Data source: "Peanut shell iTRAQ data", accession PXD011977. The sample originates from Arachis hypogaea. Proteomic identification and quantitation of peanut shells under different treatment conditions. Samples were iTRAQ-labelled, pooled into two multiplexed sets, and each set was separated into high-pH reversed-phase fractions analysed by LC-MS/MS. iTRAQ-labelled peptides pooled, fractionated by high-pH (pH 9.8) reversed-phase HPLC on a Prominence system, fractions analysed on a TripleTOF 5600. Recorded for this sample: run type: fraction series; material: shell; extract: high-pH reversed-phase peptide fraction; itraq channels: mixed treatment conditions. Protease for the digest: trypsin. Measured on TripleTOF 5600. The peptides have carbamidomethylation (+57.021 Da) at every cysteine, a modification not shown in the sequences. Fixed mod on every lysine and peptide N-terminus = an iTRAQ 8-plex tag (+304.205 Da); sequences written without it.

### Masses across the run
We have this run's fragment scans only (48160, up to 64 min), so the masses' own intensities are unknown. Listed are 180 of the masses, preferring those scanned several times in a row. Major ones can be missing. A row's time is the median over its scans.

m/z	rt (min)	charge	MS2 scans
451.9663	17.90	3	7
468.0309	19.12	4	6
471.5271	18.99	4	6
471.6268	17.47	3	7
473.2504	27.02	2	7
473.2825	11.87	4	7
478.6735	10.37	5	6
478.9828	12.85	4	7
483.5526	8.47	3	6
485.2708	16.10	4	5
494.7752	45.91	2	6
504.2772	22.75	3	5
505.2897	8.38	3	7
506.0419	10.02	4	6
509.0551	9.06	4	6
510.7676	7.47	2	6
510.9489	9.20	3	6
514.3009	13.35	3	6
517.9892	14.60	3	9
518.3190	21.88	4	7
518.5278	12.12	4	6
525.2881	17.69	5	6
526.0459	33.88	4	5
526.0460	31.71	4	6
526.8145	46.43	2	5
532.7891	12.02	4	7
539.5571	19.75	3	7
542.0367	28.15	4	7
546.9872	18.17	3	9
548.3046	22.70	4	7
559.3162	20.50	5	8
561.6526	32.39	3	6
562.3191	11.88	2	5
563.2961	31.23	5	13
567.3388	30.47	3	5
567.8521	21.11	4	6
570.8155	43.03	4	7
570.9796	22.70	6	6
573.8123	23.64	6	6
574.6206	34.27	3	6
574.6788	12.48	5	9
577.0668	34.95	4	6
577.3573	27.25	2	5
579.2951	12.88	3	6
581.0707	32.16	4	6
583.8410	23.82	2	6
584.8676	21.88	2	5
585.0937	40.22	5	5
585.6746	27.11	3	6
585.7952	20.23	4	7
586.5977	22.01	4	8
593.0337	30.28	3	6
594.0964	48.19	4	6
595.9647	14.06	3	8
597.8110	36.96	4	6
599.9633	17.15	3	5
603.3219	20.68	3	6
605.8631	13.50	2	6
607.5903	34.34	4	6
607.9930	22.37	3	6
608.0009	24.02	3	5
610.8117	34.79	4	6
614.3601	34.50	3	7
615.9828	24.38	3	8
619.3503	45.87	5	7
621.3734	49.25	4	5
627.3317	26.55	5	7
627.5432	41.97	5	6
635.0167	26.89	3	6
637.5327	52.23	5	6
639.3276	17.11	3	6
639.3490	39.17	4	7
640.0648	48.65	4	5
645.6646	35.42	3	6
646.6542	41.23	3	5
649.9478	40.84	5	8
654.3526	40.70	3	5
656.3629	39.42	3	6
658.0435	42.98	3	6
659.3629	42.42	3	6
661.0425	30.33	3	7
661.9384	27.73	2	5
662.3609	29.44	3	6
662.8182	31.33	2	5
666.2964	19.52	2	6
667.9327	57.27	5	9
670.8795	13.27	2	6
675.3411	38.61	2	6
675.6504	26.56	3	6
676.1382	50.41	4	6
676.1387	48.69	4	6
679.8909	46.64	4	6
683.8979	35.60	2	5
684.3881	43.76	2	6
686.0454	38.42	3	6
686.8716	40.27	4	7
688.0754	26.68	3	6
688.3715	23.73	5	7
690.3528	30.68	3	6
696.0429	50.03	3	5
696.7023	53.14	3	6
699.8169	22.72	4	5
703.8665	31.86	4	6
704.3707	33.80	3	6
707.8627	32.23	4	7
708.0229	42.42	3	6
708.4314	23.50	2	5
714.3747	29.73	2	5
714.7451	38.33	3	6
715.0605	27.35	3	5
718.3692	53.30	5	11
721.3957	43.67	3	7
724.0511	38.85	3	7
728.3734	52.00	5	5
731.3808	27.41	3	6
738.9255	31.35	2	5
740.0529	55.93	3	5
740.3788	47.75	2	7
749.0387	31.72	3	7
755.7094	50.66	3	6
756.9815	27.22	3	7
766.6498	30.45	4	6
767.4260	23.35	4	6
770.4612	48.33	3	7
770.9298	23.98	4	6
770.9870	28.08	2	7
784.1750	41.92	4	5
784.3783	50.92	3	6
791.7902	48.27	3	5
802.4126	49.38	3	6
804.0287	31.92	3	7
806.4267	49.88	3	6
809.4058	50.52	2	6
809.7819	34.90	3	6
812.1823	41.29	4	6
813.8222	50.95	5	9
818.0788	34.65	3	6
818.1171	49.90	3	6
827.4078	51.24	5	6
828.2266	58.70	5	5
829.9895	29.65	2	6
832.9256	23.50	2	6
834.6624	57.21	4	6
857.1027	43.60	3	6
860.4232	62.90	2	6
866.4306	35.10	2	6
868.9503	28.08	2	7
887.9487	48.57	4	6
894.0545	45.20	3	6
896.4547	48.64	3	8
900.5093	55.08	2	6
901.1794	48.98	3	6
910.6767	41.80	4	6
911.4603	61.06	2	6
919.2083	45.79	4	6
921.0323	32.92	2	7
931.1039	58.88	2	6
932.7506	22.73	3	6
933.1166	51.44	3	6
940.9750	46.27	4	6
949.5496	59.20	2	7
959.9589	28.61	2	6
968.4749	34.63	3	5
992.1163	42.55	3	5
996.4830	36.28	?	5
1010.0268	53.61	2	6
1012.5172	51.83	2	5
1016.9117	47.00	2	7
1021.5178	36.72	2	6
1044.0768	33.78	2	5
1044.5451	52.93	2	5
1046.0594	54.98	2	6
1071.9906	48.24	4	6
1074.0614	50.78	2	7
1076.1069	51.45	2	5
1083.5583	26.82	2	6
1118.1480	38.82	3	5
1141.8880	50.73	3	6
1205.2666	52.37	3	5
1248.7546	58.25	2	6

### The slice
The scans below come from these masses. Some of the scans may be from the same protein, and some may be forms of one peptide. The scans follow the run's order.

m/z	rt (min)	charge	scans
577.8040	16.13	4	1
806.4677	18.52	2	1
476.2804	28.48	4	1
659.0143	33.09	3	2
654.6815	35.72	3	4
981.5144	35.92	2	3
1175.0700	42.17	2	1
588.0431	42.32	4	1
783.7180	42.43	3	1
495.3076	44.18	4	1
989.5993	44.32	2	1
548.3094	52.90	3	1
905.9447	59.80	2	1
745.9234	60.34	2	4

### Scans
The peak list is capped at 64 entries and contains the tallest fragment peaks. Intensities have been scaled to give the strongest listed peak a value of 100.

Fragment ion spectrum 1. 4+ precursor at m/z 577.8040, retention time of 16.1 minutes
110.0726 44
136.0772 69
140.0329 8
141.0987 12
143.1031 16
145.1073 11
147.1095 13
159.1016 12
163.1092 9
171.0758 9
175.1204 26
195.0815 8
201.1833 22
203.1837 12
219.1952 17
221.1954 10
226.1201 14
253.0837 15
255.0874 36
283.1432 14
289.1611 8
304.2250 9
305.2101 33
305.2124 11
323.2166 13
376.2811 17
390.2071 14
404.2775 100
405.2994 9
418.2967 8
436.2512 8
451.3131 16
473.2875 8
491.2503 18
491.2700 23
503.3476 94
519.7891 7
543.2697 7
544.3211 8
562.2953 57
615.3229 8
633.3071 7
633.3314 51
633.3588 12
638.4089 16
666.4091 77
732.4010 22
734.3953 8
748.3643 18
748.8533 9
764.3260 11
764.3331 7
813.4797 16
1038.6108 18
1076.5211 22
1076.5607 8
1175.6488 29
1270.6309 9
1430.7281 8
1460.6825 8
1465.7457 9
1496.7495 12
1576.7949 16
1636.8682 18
Candidate sequences: {"VVYFPQGHSEQVAATTNR": 0.99}
From: Auxin response factor (Ahy_B02g058697, A0A445AF69)
Labelled peaks: H immonium 110.07; Y immonium 136.08; y1 175.12; int PQ 226.12; y2 289.16; tag ion 305.21; a1 376.28; y3 390.21; b1 404.28; y4 491.25; b2 503.35; y5 562.30; y6-H2O 615.32; y6 633.33; a3 638.41; b3 666.41; y7 732.40; y14 2+ 748.36; b4 813.48; b6 1038.61; y10 1076.52; y12 1270.63; b10-H2O 1430.73; b11 1576.79

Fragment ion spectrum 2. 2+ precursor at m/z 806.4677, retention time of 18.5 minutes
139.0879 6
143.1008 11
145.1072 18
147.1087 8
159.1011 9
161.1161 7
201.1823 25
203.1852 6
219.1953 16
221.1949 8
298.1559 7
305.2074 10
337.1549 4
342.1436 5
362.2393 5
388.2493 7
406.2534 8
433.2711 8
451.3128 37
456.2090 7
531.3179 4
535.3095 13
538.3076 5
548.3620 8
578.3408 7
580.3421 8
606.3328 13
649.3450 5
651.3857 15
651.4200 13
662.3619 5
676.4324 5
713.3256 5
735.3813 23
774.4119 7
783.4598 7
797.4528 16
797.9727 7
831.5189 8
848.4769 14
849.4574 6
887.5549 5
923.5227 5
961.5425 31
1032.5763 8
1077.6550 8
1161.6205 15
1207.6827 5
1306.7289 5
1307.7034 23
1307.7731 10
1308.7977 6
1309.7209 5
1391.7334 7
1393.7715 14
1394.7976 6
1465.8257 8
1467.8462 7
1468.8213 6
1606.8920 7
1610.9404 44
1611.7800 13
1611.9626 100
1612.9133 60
Candidate sequences: {"TEAELLAEK": 0.99}
From: Malate dehydrogenase [NADP], chloroplastic (Ahy_B09g098555, A0A444XRL1)
Labelled peaks: tag ion 305.21; b1 406.25; y1 451.31; b2 535.31; a3 578.34; b3 606.33; y3 651.39; b4 735.38; p-H2O 2+ 797.45; p-NH3 2+ 797.97; b5 848.48; b6 961.54; b7 1032.58; y7 1077.66; b8 1161.62

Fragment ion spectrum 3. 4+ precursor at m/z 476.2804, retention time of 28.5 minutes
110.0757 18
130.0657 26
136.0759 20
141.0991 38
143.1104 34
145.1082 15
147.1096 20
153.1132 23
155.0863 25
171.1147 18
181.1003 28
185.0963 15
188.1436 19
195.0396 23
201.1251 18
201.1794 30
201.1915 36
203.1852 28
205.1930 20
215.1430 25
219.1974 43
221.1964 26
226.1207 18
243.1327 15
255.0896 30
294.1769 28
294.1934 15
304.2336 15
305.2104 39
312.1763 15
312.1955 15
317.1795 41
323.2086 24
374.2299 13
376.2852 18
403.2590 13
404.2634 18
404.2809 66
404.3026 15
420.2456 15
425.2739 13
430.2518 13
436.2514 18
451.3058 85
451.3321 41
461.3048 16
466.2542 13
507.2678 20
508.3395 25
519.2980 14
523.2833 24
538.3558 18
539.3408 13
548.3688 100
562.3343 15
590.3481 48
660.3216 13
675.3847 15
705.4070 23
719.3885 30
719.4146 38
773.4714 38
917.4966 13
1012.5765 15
Candidate sequences: {"VWEPTLVPGAPK": 0.90}
From: AB hydrolase-1 domain-containing protein (Ahy_B04g072242, A0A444ZMU5)
Labelled peaks: tag ion 305.21; a1 376.29; b1 404.28; y2 548.37; b3 719.41; y5 773.47; b5 917.50; b6-H2O 1012.58

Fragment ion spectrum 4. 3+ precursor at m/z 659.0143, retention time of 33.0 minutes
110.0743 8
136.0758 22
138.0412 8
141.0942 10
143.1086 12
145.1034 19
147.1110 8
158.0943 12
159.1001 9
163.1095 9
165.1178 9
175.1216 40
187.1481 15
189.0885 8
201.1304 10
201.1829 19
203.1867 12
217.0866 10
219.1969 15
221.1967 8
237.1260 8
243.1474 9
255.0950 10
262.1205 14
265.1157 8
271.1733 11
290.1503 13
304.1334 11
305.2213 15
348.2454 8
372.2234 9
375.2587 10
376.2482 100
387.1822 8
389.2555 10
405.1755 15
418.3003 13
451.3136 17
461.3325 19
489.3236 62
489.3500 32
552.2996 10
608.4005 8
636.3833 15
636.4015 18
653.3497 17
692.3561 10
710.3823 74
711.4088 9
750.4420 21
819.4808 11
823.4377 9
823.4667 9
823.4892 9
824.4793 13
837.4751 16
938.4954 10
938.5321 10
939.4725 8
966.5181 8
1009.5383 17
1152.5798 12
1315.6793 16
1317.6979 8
Candidate sequences: {"AIFNSEADIGTYTIR": 0.99}
From: a variant or close relative of NmrA-like domain-containing protein (Ahy_A08g037518, A0A445BR63)
Labelled peaks: Y immonium 136.08; y1-NH3 158.09; y1 175.12; int FN 262.12; int TY 265.12; y2-NH3 271.17; y3-NH3 372.22; b1 376.25; y3 389.26; a2 461.33; a3 608.40; b3 636.40; y5 653.35; y6 710.38; b4 750.44; y7 823.47; b5 837.48; y8 938.50; b6 966.52; y9 1009.54; b8 1152.58

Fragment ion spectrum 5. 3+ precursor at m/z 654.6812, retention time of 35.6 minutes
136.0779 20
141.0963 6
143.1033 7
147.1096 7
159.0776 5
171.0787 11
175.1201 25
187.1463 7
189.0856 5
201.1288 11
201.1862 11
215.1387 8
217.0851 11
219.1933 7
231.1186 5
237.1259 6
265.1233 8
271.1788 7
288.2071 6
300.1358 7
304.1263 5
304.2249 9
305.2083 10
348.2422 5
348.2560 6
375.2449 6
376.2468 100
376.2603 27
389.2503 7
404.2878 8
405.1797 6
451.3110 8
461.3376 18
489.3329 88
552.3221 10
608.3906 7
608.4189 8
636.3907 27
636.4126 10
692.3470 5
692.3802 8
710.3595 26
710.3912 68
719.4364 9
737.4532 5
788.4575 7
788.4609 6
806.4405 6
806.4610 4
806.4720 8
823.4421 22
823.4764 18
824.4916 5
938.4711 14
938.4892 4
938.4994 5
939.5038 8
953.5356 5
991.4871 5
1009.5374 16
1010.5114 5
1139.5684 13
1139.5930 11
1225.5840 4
Candidate sequences: {"AIFTSEADIGTYTIR": 0.99}
From: NmrA-like domain-containing protein (Ahy_A08g037518, A0A445BR63)
Labelled peaks: Y immonium 136.08; int GT 159.08; y1 175.12; int TI-CO 187.15; int TI 215.14; int SE 217.09; y2-NH3 271.18; y2 288.21; a1 348.26; b1 376.25; y3 389.25; a2 461.34; b2 489.33; y4 552.32; a3 608.42; b3 636.41; y6-H2O 692.38; y6 710.39; b4-H2O 719.44; b4 737.45; y7-NH3 806.44; b5-H2O 806.47; y7 823.48; b5 824.49; y8 938.49; b6 953.54; y9 1009.54; b8 1139.59; y11 1225.58

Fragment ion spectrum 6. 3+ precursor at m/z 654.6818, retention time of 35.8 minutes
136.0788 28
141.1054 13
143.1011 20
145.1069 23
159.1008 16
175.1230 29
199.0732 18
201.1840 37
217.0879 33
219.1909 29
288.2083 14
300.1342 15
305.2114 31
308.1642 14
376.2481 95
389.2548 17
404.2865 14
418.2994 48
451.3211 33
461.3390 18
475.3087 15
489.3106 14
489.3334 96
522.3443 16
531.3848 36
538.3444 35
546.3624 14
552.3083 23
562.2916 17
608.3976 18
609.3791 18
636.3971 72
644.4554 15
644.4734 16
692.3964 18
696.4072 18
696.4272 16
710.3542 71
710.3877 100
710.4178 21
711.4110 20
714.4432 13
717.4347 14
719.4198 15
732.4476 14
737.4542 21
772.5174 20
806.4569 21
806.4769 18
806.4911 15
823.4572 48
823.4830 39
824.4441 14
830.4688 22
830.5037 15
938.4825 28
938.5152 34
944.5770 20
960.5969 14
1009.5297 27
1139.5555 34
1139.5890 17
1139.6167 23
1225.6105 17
The same precursor as scan 5 and at about the same time. The peaks in common include scan 5's y2, y3, y4, y6, y7, y8, y9 and y11.
Candidate sequences: {"AIFTSEADIGTYTIR": 0.99}
From: NmrA-like domain-containing protein (Ahy_A08g037518, A0A445BR63)
Labelled peaks: y2 288.21; tag ion 305.21; b1 376.25; y3 389.25; a2 461.34; b2 489.33; y4 552.31; a3 608.40; b3 636.40; y6 710.39; b4 737.45; b5-H2O 806.48; y7 823.46; y8 938.48; y9 1009.53; b8 1139.59; y11 1225.61

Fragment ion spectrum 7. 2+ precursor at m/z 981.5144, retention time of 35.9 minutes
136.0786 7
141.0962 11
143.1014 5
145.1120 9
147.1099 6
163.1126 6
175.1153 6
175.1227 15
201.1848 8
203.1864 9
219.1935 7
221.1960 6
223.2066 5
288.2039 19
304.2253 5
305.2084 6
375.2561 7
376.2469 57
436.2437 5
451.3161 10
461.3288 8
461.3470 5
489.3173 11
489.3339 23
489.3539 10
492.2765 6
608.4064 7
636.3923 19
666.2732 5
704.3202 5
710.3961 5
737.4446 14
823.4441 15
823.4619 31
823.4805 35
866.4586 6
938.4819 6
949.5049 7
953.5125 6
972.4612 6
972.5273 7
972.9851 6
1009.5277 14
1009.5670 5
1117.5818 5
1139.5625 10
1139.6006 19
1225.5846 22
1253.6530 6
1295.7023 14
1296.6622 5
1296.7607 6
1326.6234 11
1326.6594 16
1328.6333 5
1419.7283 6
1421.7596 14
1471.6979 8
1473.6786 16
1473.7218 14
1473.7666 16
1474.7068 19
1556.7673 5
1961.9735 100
The same neutral mass as scan 5, in a different charge state and at about the same time. Recurring here: scan 5's b4, b8, y2, y6, y7, y8, y9 and y11.
Candidate sequences: {"AIFTSEADIGTYTIR": 0.99}
From: NmrA-like domain-containing protein (Ahy_A08g037518, A0A445BR63)
Labelled peaks: Y immonium 136.08; y2 288.20; tag ion 305.21; b1 376.25; a2 461.35; b2 489.33; a3 608.41; b3 636.39; y6 710.40; b4 737.44; y7 823.46; y8 938.48; b6 953.51; p-H2O 2+ 972.53; y9 1009.53; b8 1139.60; y11 1225.58; y12 1326.66; y13 1473.72

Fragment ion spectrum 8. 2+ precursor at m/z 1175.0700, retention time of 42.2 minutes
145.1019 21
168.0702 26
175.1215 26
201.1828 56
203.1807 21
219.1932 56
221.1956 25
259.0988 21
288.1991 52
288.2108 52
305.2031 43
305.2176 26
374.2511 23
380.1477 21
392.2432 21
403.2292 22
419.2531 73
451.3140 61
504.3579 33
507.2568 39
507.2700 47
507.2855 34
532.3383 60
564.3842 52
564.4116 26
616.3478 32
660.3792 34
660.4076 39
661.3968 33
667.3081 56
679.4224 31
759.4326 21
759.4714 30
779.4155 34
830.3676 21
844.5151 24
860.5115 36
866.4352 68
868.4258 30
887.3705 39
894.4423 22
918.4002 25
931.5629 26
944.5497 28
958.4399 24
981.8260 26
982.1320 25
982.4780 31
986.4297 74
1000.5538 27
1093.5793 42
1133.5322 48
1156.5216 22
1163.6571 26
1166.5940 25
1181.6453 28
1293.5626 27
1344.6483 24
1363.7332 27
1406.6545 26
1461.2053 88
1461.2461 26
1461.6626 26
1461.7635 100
Candidate sequences: {"SDCYGVFCLTYDLK": 0.99}
From: Malate dehydrogenase [NADP], chloroplastic (Ahy_B09g098555, A0A444XRL1)
Labelled peaks: b1 392.24; y1 451.31; b2 507.27; y2 564.41; b3 667.31; y3 679.42; b4 830.37; b5 887.37; b7 1133.53; p-NH3 2+ 1166.59; b8 1293.56; y8 1363.73; b9 1406.65

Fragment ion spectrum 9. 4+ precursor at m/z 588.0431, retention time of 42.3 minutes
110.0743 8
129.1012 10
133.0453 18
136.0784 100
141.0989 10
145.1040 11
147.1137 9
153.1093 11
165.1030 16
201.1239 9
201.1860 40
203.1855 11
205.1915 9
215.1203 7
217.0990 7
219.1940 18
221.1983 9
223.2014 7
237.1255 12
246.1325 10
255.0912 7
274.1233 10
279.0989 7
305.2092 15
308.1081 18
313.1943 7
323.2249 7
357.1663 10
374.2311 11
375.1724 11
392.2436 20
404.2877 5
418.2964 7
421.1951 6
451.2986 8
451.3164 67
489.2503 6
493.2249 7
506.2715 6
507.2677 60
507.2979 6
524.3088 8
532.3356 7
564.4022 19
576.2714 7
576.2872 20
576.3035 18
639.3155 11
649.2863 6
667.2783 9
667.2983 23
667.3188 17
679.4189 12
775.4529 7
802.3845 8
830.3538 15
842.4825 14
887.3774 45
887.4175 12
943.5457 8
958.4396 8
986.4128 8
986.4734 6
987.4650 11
Same neutral mass as scan 8, in a different charge state and at about the same time. Recurring here: scan 8's b1, b2, b3, b4, b5, y1, y2 and y3.
Candidate sequences: {"SDCYGVFCLTYDLK": 0.99}
From: Malate dehydrogenase [NADP], chloroplastic (Ahy_B09g098555, A0A444XRL1)
Labelled peaks: Y immonium 136.08; tag ion 305.21; b1 392.24; y1 451.32; b2-H2O 489.25; int LTYD 493.22; b2 507.27; y2 564.40; a3 639.32; b3-H2O 649.29; b3 667.30; y3 679.42; b4 830.35; y4 842.48; b5 887.38; y5 943.55; b6 986.47

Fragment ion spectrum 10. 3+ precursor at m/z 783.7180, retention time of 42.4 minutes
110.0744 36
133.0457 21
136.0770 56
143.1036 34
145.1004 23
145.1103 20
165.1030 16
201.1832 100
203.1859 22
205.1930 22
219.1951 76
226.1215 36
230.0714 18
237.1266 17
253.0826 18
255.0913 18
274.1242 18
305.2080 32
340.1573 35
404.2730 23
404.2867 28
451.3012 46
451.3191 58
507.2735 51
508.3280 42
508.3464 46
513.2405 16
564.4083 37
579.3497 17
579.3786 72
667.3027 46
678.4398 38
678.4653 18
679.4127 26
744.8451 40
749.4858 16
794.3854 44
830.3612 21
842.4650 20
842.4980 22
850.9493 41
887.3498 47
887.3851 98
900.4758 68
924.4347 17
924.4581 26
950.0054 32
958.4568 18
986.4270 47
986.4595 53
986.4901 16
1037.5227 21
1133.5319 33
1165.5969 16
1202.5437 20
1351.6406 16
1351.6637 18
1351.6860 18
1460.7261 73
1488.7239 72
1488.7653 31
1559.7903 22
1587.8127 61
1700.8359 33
Same neutral mass as scan 8, in a different charge state and at about the same time. Recurring here: scan 8's b2, b3, b4, b5, b7, y1 and y2.
Candidate sequences: {"SDCYGVFCLTYDLK": 0.99}
From: Malate dehydrogenase [NADP], chloroplastic (Ahy_B09g098555, A0A444XRL1)
Labelled peaks: Y immonium 136.08; y1 451.32; b2 507.27; y2 564.41; b3 667.30; b4 830.36; y4 842.50; b5 887.39; b6 986.46; b7 1133.53

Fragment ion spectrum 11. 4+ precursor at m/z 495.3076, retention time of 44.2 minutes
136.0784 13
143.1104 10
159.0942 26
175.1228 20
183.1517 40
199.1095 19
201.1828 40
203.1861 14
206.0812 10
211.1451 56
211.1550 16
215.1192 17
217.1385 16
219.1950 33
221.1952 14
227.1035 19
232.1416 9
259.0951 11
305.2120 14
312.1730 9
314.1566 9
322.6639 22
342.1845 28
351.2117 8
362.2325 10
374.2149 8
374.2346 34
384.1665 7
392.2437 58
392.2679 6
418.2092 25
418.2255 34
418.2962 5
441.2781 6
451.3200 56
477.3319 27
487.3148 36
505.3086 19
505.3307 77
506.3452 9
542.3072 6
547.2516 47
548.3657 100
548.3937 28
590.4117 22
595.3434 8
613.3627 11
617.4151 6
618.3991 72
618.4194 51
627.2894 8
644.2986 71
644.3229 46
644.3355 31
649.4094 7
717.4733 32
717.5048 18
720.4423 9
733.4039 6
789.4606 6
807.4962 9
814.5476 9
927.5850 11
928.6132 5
Candidate sequences: {"SLIVPLMLSATPK": 0.99}
From: Importin N-terminal domain-containing protein (Ahy_A06g027687, A0A445CPG8)
Labelled peaks: tag ion 305.21; int PLM 342.18; b1 392.24; y1 451.32; a2 477.33; b2-H2O 487.31; b2 505.33; y2 548.37; a3 590.41; b3 618.42; y3 649.41; b4 717.47; y4 720.44; y5 807.50; b5 814.55

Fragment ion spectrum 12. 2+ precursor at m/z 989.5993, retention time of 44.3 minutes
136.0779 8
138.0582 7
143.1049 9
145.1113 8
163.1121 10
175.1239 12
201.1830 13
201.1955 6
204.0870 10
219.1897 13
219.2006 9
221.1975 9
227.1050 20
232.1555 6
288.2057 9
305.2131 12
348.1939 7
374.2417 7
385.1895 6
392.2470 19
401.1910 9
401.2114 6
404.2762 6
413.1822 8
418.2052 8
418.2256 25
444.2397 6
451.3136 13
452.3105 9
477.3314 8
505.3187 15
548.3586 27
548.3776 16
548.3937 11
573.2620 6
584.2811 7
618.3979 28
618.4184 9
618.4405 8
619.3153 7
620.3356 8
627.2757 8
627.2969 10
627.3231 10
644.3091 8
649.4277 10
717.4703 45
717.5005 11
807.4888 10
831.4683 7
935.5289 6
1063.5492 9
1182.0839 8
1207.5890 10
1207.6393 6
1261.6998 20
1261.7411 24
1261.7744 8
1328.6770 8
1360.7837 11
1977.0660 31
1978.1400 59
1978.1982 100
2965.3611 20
The same neutral mass as scan 11, in a different charge state and at about the same time. Recurring here: scan 11's b1, b2, b3, b4, y1, y2 and y5.
Candidate sequences: {"SLIVPLMLSATPK": 0.99}
From: Importin N-terminal domain-containing protein (Ahy_A06g027687, A0A445CPG8)
Labelled peaks: tag ion 305.21; b1 392.25; y1 451.31; a2 477.33; b2 505.32; y2 548.38; b3 618.42; y3 649.43; b4 717.47; y5 807.49; y9 1261.74

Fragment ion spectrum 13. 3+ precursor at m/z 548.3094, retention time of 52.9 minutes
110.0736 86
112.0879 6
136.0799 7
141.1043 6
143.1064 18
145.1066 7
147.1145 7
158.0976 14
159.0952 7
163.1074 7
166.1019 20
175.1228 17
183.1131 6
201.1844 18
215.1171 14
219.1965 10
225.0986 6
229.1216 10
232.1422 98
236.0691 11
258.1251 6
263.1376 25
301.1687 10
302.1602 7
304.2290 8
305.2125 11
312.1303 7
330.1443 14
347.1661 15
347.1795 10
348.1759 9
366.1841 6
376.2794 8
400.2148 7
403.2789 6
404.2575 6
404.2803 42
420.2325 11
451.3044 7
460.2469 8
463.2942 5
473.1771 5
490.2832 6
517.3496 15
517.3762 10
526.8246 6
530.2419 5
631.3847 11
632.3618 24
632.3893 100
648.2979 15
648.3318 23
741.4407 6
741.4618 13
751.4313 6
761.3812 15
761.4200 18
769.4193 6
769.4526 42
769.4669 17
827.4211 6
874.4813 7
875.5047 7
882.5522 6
Candidate sequences: {"VLDHLLGMLN[+0.9840]GR": 0.99}
From: AB hydrolase-1 domain-containing protein (Ahy_B04g072242, A0A444ZMU5)
Labelled peaks: H immonium 110.07; R-NH3 immonium 112.09; y2-NH3 215.12; y2 232.14; tag ion 305.21; y3-NH3 330.14; y3 347.17; a1 376.28; b1 404.28; y4 460.25; b7 2+ 526.82; b3 632.39; b4-H2O 751.43; b4 769.45; y8 874.48; b5 882.55

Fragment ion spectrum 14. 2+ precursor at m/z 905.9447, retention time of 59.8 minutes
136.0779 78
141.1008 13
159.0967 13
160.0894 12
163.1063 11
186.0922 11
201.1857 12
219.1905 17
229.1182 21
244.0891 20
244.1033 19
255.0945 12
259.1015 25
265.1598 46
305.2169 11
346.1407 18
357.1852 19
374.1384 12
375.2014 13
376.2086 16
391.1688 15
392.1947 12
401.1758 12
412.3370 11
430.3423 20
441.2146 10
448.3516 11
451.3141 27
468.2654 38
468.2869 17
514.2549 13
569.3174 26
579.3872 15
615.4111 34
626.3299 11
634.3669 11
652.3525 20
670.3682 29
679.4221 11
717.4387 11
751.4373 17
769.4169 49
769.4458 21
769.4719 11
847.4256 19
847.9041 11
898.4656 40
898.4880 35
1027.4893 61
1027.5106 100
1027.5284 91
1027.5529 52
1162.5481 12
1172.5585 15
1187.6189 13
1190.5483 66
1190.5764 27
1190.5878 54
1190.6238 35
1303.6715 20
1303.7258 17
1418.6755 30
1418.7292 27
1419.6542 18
Candidate sequences: {"YTTVEEYLDQFV": 0.99}
From: NmrA-like domain-containing protein (Ahy_A08g037518, A0A445BR63)
Labelled peaks: Y immonium 136.08; y2 265.16; y3-H2O 375.20; b2 569.32; b3-H2O 652.35; b3 670.37; b4-H2O 751.44; b4 769.45; b5 898.49; b6 1027.53; b7-H2O 1172.56; b7 1190.59; b8 1303.67; b9 1418.68

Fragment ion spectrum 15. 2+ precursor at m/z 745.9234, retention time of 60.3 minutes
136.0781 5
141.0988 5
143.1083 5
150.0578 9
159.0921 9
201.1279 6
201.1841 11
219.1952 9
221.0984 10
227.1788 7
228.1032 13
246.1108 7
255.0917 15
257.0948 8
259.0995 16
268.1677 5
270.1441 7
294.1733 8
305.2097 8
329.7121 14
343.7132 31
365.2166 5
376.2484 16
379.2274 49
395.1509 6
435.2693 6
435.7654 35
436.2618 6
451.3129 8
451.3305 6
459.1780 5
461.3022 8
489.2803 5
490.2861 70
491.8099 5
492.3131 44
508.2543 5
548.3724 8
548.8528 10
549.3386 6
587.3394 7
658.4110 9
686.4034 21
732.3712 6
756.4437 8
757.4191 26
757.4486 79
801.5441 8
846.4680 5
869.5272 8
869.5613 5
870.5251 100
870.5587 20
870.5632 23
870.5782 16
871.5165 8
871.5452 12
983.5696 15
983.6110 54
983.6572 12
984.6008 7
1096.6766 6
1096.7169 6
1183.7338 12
Candidate sequences: {"ANPVALLLSSAM": 0.99}
From: Isopropylmalate dehydrogenase-like domain-containing protein (Ahy_B07g088947, A0A444YFZ8)
Labelled peaks: y1 150.06; y2 221.10; tag ion 305.21; b1 376.25; b2 490.29; b3 587.34; b4 686.40; b5 757.45; b6 870.53; y10-H2O 983.57; b7 983.61; b8 1096.72; b9 1183.73

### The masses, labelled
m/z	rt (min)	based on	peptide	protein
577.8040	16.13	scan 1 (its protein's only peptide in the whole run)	VVYFPQGHSEQVAATTNR	Auxin response factor (A0A445AF69) (rests on one peptide)
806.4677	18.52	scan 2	TEAELLAEK	Malate dehydrogenase [NADP], chloroplastic (A0A444XRL1)
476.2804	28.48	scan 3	VWEPTLVPGAPK	AB hydrolase-1 domain-containing protein (A0A444ZMU5)
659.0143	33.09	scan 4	AIFNSEADIGTYTIR	a variant or close relative of NmrA-like domain-containing protein (A0A445BR63)
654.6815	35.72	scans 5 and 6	AIFTSEADIGTYTIR	NmrA-like domain-containing protein (A0A445BR63)
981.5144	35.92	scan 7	AIFTSEADIGTYTIR	NmrA-like domain-containing protein (A0A445BR63)
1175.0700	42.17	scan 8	SDCYGVFCLTYDLK	Malate dehydrogenase [NADP], chloroplastic (A0A444XRL1)
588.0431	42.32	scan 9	SDCYGVFCLTYDLK	Malate dehydrogenase [NADP], chloroplastic (A0A444XRL1)
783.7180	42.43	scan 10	SDCYGVFCLTYDLK	Malate dehydrogenase [NADP], chloroplastic (A0A444XRL1)
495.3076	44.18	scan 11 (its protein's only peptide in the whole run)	SLIVPLMLSATPK	Importin N-terminal domain-containing protein (A0A445CPG8) (rests on one peptide)
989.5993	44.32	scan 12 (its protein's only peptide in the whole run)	SLIVPLMLSATPK	Importin N-terminal domain-containing protein (A0A445CPG8) (rests on one peptide)
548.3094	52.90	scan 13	VLDHLLGMLN[+0.9840]GR	AB hydrolase-1 domain-containing protein (A0A444ZMU5)
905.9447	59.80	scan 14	YTTVEEYLDQFV	NmrA-like domain-containing protein (A0A445BR63)
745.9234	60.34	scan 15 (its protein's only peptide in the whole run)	ANPVALLLSSAM	Isopropylmalate dehydrogenase-like domain-containing protein (A0A444YFZ8) (rests on one peptide)

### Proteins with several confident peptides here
- Scans 2, 8, 9 and 10: 2 peptides of Malate dehydrogenase [NADP], chloroplastic (Ahy_B09g098555, A0A444XRL1). These scans cover residues 70-83 and 405-413 of its 439 residues.
- Scans 3 and 13: 2 peptides of AB hydrolase-1 domain-containing protein (Ahy_B04g072242, A0A444ZMU5). These scans cover residues 182-193 and 352-363 of its 367 residues.
- Scans 4, 5, 6, 7 and 14: 3 peptides of NmrA-like domain-containing protein (Ahy_A08g037518, A0A445BR63) or of its close relatives.